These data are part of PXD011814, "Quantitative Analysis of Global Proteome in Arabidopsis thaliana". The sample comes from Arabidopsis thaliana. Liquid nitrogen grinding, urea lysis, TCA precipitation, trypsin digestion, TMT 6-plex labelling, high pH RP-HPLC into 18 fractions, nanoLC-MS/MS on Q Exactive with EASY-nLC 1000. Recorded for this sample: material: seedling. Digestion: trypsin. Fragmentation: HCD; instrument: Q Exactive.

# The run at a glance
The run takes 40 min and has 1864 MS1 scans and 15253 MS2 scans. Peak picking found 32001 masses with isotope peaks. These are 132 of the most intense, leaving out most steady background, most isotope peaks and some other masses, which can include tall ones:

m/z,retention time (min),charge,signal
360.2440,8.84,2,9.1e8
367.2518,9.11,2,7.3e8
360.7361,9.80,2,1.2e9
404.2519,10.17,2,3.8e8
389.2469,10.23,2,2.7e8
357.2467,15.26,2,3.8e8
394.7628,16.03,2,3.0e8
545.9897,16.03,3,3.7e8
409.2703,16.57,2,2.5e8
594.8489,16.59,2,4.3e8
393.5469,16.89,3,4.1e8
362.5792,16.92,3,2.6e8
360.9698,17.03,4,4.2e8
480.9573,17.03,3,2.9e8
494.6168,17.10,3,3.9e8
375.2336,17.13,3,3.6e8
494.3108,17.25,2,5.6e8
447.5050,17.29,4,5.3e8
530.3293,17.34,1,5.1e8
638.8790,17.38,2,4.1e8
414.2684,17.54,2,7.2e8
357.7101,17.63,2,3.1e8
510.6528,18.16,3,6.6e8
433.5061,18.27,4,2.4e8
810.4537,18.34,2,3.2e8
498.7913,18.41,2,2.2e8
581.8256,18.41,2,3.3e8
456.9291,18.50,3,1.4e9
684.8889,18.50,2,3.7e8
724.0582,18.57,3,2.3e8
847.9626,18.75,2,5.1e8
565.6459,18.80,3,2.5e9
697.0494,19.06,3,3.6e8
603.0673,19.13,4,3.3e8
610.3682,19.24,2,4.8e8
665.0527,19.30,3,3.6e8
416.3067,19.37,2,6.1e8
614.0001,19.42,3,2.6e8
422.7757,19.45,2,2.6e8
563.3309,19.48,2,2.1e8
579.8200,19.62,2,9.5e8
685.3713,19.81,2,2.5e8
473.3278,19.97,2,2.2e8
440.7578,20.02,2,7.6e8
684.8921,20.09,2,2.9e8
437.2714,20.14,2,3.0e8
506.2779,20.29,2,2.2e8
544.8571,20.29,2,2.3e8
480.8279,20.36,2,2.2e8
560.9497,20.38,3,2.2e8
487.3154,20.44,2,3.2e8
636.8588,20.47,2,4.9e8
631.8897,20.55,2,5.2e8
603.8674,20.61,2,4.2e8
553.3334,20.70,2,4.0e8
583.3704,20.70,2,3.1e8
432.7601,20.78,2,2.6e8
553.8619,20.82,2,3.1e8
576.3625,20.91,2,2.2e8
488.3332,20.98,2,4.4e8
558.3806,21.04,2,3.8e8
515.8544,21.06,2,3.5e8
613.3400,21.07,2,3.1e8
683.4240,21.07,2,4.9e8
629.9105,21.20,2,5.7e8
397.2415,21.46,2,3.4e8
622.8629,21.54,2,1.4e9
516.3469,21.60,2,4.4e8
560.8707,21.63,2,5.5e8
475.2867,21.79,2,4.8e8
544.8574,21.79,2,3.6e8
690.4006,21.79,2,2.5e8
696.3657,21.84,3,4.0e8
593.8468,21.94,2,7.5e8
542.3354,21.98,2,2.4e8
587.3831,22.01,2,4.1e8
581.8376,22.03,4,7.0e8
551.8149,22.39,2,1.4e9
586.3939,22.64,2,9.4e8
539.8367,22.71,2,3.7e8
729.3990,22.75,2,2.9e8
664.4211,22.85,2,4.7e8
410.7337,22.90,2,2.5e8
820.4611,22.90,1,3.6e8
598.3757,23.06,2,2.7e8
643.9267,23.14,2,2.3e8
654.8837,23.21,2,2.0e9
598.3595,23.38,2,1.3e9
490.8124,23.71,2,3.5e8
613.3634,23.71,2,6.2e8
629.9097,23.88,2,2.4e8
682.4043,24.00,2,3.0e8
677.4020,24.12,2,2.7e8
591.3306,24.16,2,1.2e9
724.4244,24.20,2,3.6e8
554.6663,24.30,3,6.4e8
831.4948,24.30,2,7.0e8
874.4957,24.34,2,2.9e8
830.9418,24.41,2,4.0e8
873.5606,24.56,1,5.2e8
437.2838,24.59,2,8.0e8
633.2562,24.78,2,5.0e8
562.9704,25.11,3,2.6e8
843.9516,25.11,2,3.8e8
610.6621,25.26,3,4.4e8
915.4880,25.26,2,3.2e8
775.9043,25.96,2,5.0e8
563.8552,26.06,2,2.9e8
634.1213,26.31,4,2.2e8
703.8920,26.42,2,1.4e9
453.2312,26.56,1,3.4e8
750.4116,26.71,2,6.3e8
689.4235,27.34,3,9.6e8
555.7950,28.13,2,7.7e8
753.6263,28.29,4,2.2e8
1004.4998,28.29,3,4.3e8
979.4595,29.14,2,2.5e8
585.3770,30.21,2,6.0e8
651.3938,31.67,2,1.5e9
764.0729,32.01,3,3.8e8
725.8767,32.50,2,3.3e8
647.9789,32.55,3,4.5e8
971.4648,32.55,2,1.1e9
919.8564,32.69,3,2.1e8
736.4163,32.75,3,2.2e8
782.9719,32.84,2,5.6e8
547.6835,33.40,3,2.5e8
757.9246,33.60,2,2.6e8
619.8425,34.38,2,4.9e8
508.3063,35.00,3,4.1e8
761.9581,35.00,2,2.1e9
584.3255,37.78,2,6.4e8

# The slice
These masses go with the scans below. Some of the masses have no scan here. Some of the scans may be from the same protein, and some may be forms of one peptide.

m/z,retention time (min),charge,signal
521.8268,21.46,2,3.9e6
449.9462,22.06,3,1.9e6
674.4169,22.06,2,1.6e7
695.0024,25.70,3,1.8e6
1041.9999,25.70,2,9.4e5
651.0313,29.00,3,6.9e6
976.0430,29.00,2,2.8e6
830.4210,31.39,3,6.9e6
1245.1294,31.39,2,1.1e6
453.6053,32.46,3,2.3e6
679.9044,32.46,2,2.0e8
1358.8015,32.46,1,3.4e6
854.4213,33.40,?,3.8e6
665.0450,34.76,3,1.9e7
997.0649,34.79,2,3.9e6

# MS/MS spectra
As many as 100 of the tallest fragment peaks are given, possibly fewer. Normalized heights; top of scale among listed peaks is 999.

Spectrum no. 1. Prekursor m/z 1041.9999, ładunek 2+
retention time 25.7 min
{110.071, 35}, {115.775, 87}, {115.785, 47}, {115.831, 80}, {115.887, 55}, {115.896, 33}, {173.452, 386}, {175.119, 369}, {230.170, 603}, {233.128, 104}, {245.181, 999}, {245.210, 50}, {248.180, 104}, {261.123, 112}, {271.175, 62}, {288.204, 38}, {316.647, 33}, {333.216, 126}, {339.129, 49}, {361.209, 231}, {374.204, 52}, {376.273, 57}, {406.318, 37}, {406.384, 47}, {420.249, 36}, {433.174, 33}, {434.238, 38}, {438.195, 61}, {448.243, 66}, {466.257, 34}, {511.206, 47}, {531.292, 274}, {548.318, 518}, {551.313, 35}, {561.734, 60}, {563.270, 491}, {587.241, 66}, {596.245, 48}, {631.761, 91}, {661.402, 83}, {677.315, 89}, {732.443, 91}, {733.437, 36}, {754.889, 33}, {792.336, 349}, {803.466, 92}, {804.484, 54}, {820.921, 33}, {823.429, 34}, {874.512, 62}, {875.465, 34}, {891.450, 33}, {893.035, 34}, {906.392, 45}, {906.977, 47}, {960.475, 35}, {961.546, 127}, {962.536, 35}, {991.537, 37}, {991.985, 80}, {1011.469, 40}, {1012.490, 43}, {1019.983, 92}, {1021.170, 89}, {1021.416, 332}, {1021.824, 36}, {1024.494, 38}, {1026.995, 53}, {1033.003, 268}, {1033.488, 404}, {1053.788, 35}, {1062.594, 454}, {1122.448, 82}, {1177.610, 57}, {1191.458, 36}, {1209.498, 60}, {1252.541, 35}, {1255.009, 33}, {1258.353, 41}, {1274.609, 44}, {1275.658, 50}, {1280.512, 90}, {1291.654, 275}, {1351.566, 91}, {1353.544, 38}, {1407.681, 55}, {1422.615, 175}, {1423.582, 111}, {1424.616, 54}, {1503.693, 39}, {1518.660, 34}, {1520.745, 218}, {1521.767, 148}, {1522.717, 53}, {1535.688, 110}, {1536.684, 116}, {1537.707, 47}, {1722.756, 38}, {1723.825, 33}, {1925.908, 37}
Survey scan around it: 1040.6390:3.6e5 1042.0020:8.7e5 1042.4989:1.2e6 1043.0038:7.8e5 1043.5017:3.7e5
Sequence: (tmt)-MSDNDNDTSAAAIPYIR, high, 99%
Fragment annotation:
ion	m/z
intact tag	230.17
y4	548.32
b3	563.27
y10	1062.59
p-NH3++	1033.49
y1	175.12
b5	792.34
b7	1021.42
y12	1291.65
y4-NH3	531.29
p-H2O++	1033.00
b1	361.21
y14	1520.75
b12	1422.62
y9	961.55
a1	333.22
b13 13C	1536.68
internal PY	261.12
b13	1535.69
internal PY-CO	233.13
y7	803.47
b11	1351.57
y6	732.44
b10	1280.51
b4	677.32
y5	661.40
b8	1122.45
b2	448.24
y2-NH3	271.18
y8	874.51
b9	1209.50
y11	1177.61
b6	906.39
y14-NH3	1503.69
y3-NH3	434.24
y2	288.20
b9-H2O	1191.46
a2	420.25
b13-NH3	1518.66

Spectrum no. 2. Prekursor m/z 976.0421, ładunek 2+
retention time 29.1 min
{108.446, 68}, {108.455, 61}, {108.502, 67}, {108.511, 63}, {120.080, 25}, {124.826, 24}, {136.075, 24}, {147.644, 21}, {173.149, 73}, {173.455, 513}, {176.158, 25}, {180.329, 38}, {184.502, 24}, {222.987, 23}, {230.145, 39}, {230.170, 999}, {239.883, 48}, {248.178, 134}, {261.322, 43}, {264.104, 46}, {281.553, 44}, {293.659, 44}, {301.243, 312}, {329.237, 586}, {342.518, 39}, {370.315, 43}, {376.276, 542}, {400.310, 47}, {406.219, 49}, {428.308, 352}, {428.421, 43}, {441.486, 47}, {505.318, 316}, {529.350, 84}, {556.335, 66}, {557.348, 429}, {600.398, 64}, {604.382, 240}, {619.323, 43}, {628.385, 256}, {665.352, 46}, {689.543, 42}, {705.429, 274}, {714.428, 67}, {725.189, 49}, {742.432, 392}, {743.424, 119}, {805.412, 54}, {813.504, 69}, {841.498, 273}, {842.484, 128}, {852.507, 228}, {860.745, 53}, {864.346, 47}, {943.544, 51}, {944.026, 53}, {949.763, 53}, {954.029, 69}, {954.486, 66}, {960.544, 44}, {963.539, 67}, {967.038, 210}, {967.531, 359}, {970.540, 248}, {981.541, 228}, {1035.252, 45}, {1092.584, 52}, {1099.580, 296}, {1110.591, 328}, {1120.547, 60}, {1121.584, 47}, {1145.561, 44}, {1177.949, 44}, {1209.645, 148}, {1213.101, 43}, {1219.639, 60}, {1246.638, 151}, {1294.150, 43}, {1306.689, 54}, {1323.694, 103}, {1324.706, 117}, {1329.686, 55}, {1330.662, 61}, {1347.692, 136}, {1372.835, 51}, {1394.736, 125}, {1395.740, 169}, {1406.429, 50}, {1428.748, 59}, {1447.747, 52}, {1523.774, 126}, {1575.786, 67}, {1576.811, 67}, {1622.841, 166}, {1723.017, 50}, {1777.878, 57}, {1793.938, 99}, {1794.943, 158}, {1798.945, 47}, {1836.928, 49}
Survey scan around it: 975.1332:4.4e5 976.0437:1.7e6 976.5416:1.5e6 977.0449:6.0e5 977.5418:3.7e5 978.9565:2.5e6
Sequence: (tmt)-VVEANVEEFTVEK(tmt), high, 99%
Fragment annotation:
ion	m/z
intact tag	230.17
b1	329.24
y1	376.28
b3	557.35
b5	742.43
p-NH3++	967.53
b2	428.31
y7	1110.59
y2	505.32
a1	301.24
b8	1099.58
y4	705.43
b6	841.50
b4	628.39
b7	970.54
y3	604.38
y6	981.54
y5	852.51
p-H2O++	967.04
y10 13C	1395.74
y12	1622.84
b9	1246.64
y8	1209.65
b10	1347.69
y11	1523.77
y10	1394.74
y9 13C	1324.71
y9	1323.69
a3	529.35
a6	813.50
a5	714.43
y6-H2O	963.54
b12	1575.79
b10-NH3	1330.66
b11-H2O	1428.75
b10-H2O	1329.69
y9-NH3	1306.69
y7-H2O	1092.58
a2	400.31
F immonium	120.08

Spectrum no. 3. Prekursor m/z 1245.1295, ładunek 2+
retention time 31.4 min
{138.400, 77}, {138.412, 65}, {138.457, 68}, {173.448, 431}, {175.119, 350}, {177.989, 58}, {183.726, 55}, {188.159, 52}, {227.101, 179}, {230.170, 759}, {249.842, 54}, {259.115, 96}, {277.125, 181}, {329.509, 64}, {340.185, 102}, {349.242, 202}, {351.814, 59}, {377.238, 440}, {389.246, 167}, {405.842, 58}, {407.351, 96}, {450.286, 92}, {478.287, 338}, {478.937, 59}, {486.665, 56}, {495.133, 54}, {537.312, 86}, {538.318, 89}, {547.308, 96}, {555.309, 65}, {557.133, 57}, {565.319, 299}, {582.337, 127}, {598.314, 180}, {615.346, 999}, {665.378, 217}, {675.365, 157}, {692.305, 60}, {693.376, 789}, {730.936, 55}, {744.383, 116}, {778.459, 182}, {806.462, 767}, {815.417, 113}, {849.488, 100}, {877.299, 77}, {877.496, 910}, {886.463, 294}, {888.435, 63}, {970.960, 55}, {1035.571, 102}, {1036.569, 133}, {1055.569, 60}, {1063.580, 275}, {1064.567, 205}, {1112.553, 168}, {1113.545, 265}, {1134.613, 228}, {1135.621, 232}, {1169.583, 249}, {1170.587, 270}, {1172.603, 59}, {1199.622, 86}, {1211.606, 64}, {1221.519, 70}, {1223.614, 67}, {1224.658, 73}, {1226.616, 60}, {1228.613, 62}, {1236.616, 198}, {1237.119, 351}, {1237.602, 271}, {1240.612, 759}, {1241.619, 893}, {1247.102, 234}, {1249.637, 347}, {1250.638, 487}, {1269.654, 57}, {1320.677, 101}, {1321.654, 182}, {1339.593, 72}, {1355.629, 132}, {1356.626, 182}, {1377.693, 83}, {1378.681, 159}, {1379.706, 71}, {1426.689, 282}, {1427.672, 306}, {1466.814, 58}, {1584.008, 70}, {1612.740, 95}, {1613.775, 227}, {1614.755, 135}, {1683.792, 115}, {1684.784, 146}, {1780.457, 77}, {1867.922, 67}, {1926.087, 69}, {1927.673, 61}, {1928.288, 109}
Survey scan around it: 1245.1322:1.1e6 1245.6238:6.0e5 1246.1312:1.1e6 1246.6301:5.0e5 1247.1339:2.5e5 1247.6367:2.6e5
Sequence: (tmt)-FTSQLAWADAGPEAAEPEITR, high, 99%
Fragment annotation:
ion	m/z
y5	615.35
b6	877.50
y12 13C	1241.62
b4	693.38
b5	806.46
intact tag	230.17
y12	1240.61
b9 13C	1250.64
b1	377.24
p-NH3++ 13C	1237.12
y1	175.12
b9	1249.64
b2	478.29
b3	565.32
y8	886.46
y14	1426.69
b7	1063.58
y11 13C	1170.59
y11	1169.58
b8 13C	1135.62
b8	1134.61
a4	665.38
a1	349.24
p-NH3++	1236.62
y13 13C	1356.63
y5-NH3	598.31
internal PE	227.10
y10	1112.55
y3	389.25
b4-H2O	675.37
y16 13C	1684.78
y13	1355.63
y6	744.38
y16	1683.79
y7	815.42
internal PEI	340.19
b10	1320.68
b3-H2O	547.31
y15	1612.74
a2	450.29
b11	1377.69

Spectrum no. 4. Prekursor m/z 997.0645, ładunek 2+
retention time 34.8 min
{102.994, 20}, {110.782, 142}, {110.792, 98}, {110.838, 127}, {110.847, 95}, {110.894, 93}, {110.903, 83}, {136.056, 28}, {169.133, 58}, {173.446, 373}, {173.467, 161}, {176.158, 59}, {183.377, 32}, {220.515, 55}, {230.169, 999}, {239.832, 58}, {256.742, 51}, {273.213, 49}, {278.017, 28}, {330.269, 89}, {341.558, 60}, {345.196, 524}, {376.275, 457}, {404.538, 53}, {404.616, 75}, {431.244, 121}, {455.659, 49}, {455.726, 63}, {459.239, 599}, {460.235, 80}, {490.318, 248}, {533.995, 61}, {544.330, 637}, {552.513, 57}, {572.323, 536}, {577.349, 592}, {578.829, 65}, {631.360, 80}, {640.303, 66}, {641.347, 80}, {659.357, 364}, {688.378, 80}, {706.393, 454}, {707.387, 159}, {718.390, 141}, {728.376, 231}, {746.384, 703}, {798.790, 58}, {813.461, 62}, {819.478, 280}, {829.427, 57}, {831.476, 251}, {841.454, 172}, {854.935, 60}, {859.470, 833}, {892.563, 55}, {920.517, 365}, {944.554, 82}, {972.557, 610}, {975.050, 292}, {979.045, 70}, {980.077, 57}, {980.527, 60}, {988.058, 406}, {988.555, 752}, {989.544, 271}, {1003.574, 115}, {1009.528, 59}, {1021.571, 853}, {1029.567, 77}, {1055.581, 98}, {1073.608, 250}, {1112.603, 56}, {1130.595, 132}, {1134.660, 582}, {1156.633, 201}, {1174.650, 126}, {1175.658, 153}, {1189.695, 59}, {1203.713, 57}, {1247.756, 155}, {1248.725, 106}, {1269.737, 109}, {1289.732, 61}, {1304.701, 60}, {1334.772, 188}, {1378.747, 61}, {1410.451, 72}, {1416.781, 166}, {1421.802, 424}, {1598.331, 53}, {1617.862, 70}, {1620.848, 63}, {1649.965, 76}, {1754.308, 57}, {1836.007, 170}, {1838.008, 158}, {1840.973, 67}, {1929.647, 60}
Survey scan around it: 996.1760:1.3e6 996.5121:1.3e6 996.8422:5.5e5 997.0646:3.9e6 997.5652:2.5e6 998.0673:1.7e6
Sequence: (tmt)-DNISSIITTIESNK(tmt), high, 99%
Fragment annotation:
ion	m/z
intact tag	230.17
y7	1021.57
b6	859.47
p-NH3++	988.56
b5	746.38
a3	544.33
b7	972.56
b2	459.24
y3	577.35
y8	1134.66
b3	572.32
b1	345.20
y1	376.28
y4	706.39
y11	1421.80
p-H2O++	988.06
y6	920.52
b4	659.36
y5	819.48
a6	831.48
b8	1073.61
y2	490.32
b5-H2O	728.38
b9-H2O	1156.63
y10	1334.77
b6-H2O	841.45
b11	1416.78
b9 13C	1175.66
a5	718.39
b9	1174.65
a2	431.24
b10-H2O	1269.74
b8-H2O	1055.58
a7	944.55
y4-H2O	688.38
b4-H2O	641.35
a4	631.36
b13	1617.86

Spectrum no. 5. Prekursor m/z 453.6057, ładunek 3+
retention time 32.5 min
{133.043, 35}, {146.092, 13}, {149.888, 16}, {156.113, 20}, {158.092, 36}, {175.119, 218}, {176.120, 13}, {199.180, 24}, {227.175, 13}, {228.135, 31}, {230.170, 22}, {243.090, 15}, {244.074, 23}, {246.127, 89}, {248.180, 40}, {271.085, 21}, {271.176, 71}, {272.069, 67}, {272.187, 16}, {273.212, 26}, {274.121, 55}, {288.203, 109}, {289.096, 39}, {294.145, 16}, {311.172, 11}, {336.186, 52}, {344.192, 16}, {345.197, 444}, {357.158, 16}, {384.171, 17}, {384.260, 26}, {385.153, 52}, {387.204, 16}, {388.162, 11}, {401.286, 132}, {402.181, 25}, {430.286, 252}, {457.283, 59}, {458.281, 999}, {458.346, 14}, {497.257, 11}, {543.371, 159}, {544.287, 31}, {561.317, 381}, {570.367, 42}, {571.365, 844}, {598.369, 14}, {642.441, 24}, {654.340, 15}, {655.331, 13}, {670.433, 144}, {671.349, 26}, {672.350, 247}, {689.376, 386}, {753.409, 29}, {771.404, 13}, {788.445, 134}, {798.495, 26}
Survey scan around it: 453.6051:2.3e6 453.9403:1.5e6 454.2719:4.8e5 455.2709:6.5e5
Sequence: (tmt)-DLIVQC(cam)LLR, high, 99%
Fragment annotation:
ion	m/z
b2	458.28
b3	571.37
b1	345.20
y5	689.38
y4	561.32
a2	430.29
y5-NH3	672.35
y1	175.12
a3	543.37
b4	670.43
y6	788.45
y3	401.29
y2	288.20
internal C(cam)L-CO	246.13
y2-NH3	271.18
internal C(cam)L	274.12
internal QC(cam)	289.10
y1-NH3	158.09
C(cam) immonium	133.04
y4-NH3	544.29
internal VQ	228.14
y3-NH3	384.26
b5	798.50
internal QC(cam)L	402.18
a4	642.44
internal LI-CO	199.18
intact tag	230.17
internal C(cam)LL	387.20
internal LI	227.18
y1 13C	176.12
internal VQC(cam)	388.16

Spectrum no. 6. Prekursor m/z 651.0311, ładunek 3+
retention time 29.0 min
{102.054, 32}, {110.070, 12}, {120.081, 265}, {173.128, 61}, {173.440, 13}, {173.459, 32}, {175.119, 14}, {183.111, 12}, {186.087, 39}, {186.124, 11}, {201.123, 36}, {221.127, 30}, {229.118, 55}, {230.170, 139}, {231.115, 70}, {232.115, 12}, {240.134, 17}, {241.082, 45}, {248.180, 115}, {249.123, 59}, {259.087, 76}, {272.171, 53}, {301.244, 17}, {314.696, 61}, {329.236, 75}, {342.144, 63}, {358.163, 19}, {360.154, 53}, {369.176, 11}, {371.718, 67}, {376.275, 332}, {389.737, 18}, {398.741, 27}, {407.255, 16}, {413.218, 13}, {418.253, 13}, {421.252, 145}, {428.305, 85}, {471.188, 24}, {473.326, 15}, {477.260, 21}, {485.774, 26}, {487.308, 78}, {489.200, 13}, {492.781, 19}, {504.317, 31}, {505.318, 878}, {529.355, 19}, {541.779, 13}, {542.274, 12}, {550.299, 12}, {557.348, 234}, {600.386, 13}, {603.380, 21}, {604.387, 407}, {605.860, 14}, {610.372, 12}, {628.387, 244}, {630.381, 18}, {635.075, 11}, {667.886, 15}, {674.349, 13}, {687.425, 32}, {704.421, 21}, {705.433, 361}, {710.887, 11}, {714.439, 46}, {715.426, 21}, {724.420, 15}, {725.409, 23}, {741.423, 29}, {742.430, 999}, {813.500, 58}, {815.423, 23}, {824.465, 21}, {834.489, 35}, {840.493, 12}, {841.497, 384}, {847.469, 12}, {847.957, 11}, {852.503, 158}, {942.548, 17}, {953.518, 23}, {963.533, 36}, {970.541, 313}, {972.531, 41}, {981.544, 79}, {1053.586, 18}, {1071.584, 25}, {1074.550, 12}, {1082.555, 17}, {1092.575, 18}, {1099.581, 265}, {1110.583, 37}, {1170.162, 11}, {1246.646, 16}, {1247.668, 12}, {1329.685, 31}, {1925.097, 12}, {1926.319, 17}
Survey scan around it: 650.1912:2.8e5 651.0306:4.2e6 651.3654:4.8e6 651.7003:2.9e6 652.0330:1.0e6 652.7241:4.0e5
The same neutral mass as scan 2, at another charge and at about the same time. The peaks in common include scan 2's b9, y1, y2, y3, y4, y5, y6 and y7.
Sequence: (tmt)-VVEANVEEFTVEK(tmt), high, 99%
Fragment annotation:
ion	m/z
b5	742.43
y2	505.32
y3	604.39
b6	841.50
y4	705.43
y1	376.28
b7	970.54
b8	1099.58
F immonium	120.08
b4	628.39
b3	557.35
y5	852.50
intact tag	230.17
b2	428.31
y6	981.54
y2-H2O	487.31
b1	329.24
internal TV-CO	173.13
internal FT	249.12
a6	813.50
internal VE	229.12
internal AN	186.09
y7	1110.58
y6-H2O	963.53
internal TV	201.12
y5-H2O	834.49
y4-H2O	687.43
E immonium	102.05
b10-H2O	1329.69
internal FT-CO	221.13
a8	1071.58
b5-NH3	725.41
b7-NH3	953.52
b6-NH3	824.47
internal VEE	358.16
a3	529.36
y7-H2O	1092.58
a7	942.55
a1	301.24
b8-NH3	1082.56
b9	1246.65
b5-H2O	724.42
a4	600.39
internal TV-H2O	183.11
b4-H2O	610.37

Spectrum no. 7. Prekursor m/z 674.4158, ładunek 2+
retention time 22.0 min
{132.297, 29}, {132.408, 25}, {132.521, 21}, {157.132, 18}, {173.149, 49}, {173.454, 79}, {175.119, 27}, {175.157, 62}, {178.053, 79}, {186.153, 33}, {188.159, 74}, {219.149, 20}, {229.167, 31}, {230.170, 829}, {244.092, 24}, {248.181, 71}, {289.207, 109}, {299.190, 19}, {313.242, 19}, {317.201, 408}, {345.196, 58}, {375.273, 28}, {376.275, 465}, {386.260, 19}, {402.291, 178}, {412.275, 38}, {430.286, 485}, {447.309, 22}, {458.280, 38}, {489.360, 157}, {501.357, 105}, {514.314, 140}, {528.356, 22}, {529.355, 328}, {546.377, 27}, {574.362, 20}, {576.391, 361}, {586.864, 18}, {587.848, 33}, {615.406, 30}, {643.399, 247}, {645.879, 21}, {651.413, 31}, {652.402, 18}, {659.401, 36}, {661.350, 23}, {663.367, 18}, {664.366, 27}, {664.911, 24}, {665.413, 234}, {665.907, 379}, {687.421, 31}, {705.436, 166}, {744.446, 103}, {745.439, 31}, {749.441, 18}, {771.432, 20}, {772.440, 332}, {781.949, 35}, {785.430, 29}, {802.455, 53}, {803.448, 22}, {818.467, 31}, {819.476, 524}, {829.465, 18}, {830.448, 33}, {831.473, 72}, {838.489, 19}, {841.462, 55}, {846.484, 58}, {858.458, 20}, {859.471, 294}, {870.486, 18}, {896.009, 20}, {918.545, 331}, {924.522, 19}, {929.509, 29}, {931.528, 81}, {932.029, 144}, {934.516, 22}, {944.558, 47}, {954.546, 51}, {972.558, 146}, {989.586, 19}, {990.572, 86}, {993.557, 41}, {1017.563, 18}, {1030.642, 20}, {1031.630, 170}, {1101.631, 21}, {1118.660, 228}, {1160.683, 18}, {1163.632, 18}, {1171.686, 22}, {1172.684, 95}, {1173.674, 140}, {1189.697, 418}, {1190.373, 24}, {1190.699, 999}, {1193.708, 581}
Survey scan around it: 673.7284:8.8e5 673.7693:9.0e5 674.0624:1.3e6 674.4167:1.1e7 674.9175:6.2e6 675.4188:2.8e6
Sequence: (tmt)-SLVNESLK(tmt), high, 99%
Fragment annotation:
ion	m/z
intact tag	230.17
y5	819.48
b2	430.29
y1	376.28
b1	317.20
p-NH3++	665.91
y3	576.39
b5	772.44
y6	918.55
b3	529.36
b6	859.47
b4	643.40
p-H2O++	665.41
a2	402.29
y7	1031.63
y4	705.44
y2	489.36
b7	972.56
a1	289.21
a3	501.36
a5	744.45
a6	831.47
b6-H2O	841.46
y5-NH3	802.46
b7-H2O	954.55
a7	944.56
b2-H2O	412.28
y4-H2O	687.42
a4	615.41
internal NE	244.09

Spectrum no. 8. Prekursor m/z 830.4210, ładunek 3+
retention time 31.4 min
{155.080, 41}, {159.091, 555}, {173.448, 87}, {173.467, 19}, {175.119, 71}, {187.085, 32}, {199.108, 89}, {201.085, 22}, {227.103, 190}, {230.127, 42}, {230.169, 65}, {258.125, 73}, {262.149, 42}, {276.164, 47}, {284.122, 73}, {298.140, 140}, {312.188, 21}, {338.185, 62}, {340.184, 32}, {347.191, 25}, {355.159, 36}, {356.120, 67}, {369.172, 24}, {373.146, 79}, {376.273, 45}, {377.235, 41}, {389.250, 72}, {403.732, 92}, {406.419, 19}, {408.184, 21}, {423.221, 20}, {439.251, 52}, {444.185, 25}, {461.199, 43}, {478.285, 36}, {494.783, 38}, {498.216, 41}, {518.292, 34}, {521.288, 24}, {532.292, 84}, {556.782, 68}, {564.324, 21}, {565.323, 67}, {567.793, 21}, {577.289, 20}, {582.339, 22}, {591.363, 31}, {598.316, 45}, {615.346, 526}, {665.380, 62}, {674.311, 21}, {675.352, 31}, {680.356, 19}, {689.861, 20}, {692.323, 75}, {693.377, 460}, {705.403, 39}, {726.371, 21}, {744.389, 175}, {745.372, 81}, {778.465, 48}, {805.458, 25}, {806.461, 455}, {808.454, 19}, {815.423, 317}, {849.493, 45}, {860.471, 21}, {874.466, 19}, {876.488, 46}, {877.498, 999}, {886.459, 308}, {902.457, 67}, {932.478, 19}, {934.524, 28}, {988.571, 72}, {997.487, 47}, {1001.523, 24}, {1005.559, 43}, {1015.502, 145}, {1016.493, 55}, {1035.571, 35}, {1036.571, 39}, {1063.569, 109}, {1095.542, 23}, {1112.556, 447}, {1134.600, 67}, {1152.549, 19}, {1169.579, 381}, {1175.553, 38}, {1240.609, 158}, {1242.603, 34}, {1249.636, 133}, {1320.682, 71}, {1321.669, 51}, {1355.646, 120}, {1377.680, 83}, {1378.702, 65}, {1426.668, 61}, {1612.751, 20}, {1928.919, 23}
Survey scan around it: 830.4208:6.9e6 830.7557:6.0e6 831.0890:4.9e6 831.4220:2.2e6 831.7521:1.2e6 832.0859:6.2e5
The same neutral mass as scan 3, at another charge and at about the same time. The peaks in common include that scan's y7, y8, y10, y11, y12, y13, y14 and y15.
Sequence: (tmt)-FTSQLAWADAGPEAAEPEITR, high, 99%
Fragment annotation:
ion	m/z
b6	877.50
W immonium	159.09
y5	615.35
b4	693.38
b5	806.46
y10	1112.56
y11	1169.58
y7	815.42
y8	886.46
internal PE	227.10
y6	744.39
y12	1240.61
y9	1015.50
internal PEA	298.14
b9	1249.64
y13	1355.65
b7	1063.57
internal PE-CO	199.11
b11	1377.68
internal GPE	284.12
internal AW	258.13
y3	389.25
b10	1320.68
y1	175.12
y10++	556.78
b8	1134.60
b3	565.32
intact tag	230.17
a4	665.38
y14	1426.67
a5	778.47
y9-H2O	997.49
y2	276.16
y5-NH3	598.32
internal AW-CO	230.13
b1	377.24
internal GP	155.08
internal PEAAE	498.22
internal AGPE	355.16
b2	478.29
y4	518.29
internal PEI	340.18
internal AWAD	444.19
y10-NH3	1095.54
internal EA	201.09
y6-H2O	726.37
b6-NH3	860.47
y15	1612.75
y11-NH3	1152.55

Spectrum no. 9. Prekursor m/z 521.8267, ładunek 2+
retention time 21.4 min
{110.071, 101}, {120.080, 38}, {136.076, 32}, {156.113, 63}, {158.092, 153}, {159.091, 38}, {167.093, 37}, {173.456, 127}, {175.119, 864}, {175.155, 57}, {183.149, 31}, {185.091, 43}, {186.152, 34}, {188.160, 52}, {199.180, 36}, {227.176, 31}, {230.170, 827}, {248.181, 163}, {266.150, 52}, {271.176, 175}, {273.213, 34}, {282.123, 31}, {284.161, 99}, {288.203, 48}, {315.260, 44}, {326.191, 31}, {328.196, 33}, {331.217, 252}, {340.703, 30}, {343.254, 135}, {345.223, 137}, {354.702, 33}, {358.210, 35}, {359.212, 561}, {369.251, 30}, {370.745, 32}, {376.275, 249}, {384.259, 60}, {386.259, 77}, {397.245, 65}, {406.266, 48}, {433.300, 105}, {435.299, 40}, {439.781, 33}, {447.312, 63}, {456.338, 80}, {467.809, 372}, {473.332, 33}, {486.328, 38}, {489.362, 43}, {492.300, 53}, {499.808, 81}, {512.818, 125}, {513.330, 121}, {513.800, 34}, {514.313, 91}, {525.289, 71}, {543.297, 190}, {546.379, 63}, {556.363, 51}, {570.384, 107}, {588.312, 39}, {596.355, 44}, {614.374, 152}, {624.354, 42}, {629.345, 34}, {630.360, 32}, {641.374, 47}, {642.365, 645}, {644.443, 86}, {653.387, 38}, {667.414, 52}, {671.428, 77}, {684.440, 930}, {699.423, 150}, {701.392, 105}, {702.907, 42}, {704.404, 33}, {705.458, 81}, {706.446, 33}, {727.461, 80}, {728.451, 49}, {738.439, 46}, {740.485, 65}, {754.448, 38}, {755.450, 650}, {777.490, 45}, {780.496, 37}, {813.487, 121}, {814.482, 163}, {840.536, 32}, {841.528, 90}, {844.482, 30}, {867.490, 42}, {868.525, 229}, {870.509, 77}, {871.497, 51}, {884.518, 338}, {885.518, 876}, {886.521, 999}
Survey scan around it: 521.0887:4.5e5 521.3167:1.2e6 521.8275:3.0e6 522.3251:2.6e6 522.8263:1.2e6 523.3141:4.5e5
Sequence: (tmt)-EPSVLLR, fairly high, 90%
Fragment annotation:
ion	m/z
y6	684.44
y1	175.12
intact tag	230.17
b5	755.45
b4	642.37
b1	359.21
a1	331.22
b6	868.53
b3	543.30
y2-NH3	271.18
y1-NH3	158.09
a4	614.37
p-H2O++	512.82
internal PSV	284.16
b3-H2O	525.29
internal PSVL	397.25
y3-NH3	384.26
internal PSV-H2O	266.15
y6-NH3	667.41
y2	288.20
b4-H2O	624.35
a6	840.54

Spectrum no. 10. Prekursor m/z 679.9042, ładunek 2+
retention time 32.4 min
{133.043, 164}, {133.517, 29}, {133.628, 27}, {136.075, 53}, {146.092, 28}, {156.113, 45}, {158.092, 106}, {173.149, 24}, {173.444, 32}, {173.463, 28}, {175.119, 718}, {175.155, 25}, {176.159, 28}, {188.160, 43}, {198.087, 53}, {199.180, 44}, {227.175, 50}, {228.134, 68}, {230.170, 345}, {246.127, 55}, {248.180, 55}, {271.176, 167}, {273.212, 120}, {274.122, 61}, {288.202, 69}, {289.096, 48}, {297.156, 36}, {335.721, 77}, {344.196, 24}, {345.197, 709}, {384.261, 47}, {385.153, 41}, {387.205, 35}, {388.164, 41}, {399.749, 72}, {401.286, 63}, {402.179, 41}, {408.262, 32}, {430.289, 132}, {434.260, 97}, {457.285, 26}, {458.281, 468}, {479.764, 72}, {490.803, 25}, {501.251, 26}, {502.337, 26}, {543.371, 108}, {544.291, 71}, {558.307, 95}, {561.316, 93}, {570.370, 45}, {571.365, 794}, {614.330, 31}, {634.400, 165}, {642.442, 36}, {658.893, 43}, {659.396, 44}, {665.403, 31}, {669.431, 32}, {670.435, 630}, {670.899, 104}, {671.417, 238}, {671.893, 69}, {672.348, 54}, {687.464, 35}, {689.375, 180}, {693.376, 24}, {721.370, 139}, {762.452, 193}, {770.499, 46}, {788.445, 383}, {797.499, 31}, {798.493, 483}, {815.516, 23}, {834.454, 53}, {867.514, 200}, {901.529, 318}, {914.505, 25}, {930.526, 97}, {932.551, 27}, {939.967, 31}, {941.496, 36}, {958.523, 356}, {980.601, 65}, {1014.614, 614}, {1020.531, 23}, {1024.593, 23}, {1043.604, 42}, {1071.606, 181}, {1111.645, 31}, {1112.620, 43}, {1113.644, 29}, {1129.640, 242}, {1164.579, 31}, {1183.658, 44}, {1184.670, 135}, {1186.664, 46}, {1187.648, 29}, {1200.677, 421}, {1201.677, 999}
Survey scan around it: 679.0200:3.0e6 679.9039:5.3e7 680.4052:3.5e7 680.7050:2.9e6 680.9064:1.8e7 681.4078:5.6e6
Same neutral mass as scan 5, in a different charge state and at about the same time. Shared peaks include that scan's b4, b5, y1, y2, y3, y4, y5 and y6.
Sequence: (tmt)-DLIVQC(cam)LLR, high, 99%
Fragment annotation:
ion	m/z
b3	571.37
y1	175.12
b1	345.20
b4	670.44
y8	1014.61
b5	798.49
b2	458.28
y6	788.45
b6	958.52
intact tag	230.17
y7	901.53
b7	1071.61
y5	689.38
y2-NH3	271.18
C(cam) immonium	133.04
a2	430.29
a3	543.37
y1-NH3	158.09
p-H2O++	670.90
a6	930.53
y4	561.32
y4-NH3	544.29
y2	288.20
internal VQ	228.13
y3	401.29
internal C(cam)L	274.12
internal C(cam)L-CO	246.13
y5-NH3	672.35
internal LI	227.18
internal QC(cam)	289.10
y3-NH3	384.26
a5	770.50
internal LI-CO	199.18
a7	1043.60
internal QC(cam)L	402.18
internal VQC(cam)	388.16
b6-NH3	941.50
a4	642.44
internal C(cam)LL	387.21
internal IVQC(cam)	501.25

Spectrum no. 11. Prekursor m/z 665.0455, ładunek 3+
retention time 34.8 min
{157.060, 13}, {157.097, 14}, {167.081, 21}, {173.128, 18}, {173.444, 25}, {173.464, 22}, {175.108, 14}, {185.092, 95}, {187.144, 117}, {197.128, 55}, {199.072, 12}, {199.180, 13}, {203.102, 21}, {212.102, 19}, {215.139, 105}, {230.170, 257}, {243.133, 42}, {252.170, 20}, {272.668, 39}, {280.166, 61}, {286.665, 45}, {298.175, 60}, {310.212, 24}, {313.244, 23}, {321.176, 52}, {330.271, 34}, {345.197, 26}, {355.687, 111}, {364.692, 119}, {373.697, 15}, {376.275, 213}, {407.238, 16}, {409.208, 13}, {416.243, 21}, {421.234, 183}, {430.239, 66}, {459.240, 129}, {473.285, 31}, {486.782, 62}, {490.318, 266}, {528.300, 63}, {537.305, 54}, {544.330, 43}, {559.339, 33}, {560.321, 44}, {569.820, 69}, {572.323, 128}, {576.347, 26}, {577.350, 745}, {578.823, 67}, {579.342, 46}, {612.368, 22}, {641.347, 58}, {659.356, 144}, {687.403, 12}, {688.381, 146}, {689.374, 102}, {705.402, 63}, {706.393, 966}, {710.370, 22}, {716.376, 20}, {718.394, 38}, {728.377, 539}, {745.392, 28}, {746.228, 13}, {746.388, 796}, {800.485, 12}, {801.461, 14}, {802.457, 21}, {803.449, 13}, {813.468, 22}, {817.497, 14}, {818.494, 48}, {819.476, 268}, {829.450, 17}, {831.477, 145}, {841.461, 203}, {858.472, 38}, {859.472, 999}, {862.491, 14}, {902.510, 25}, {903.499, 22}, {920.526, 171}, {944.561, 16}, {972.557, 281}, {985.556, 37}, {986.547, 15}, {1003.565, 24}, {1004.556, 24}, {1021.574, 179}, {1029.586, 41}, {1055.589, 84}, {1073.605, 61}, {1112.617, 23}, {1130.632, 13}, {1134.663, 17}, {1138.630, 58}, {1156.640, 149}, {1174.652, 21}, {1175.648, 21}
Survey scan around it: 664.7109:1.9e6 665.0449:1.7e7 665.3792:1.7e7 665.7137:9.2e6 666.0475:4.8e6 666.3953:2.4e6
The same neutral mass as scan 4, in a different charge state and at about the same time. The peaks in common include that scan's y1, y2, y3, y4, y5, y6, y7 and y8.
Sequence: (tmt)-DNISSIITTIESNK(tmt), high, 99%
Fragment annotation:
ion	m/z
b6	859.47
y4	706.39
b5	746.39
y3	577.35
b5-H2O	728.38
b7	972.56
y5	819.48
y2	490.32
intact tag	230.17
y1	376.28
b6-H2O	841.46
y7	1021.57
y6	920.53
b9-H2O	1156.64
y4-H2O	688.38
a6	831.48
b4	659.36
b2	459.24
b3	572.32
internal IT-CO	187.14
internal IT	215.14
internal TT-H2O	185.09
b8-H2O	1055.59
b8	1073.61
b4-H2O	641.35
internal IT-H2O	197.13
y3-NH3	560.32
a3	544.33
internal IE	243.13
a5	718.39
y3-H2O	559.34
b1	345.20
y6-H2O	902.51
y7-H2O	1003.57
y6-NH3	903.50
b9 13C	1175.65
internal TT	203.10
y5-NH3	802.46
b9	1174.65
y8	1134.66
a7	944.56
y5-H2O	801.46
internal TT-CO	175.11

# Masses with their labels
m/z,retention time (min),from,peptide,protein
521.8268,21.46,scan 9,(tmt)-EPSVLLR,VHA-E1 (or a close relative)
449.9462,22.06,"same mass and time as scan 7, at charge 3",(tmt)-SLVNESLK(tmt),F14P3.15
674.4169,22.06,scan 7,(tmt)-SLVNESLK(tmt),F14P3.15
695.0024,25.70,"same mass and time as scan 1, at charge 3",(tmt)-MSDNDNDTSAAAIPYIR,CER2
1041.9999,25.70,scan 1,(tmt)-MSDNDNDTSAAAIPYIR,CER2
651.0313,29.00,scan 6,(tmt)-VVEANVEEFTVEK(tmt),CER2
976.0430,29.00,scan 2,(tmt)-VVEANVEEFTVEK(tmt),CER2
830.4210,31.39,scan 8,(tmt)-FTSQLAWADAGPEAAEPEITR,F14P3.15
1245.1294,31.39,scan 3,(tmt)-FTSQLAWADAGPEAAEPEITR,F14P3.15
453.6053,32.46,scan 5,(tmt)-DLIVQC(cam)LLR,VHA-E1 (or a close relative)
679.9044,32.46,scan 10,(tmt)-DLIVQC(cam)LLR,VHA-E1 (or a close relative)
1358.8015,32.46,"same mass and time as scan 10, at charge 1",(tmt)-DLIVQC(cam)LLR,VHA-E1 (or a close relative)
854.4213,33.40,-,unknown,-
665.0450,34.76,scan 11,(tmt)-DNISSIITTIESNK(tmt),F14P3.15
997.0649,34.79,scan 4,(tmt)-DNISSIITTIESNK(tmt),F14P3.15

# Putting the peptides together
- Scans 1, 2 and 6: 2 peptides of Protein ECERIFERUM 2 (CER2, Q39048). These scans cover residues 80-96 and 104-116 of its 421 residues.
- Scans 3, 4, 7, 8 and 11: 3 peptides of Eukaryotic translation initiation factor 3 subunit M (F14P3.15, Q8W4A0). These scans cover residues 19-39, 192-199 and 382-395 of its 417 residues.
- Scans 5, 9 and 10: 2 peptides of V-type proton ATPase subunit E1 (VHA-E1, Q39258). These scans cover residues 116-124 and 127-133 of its 230 residues. Each could also come from a close relative.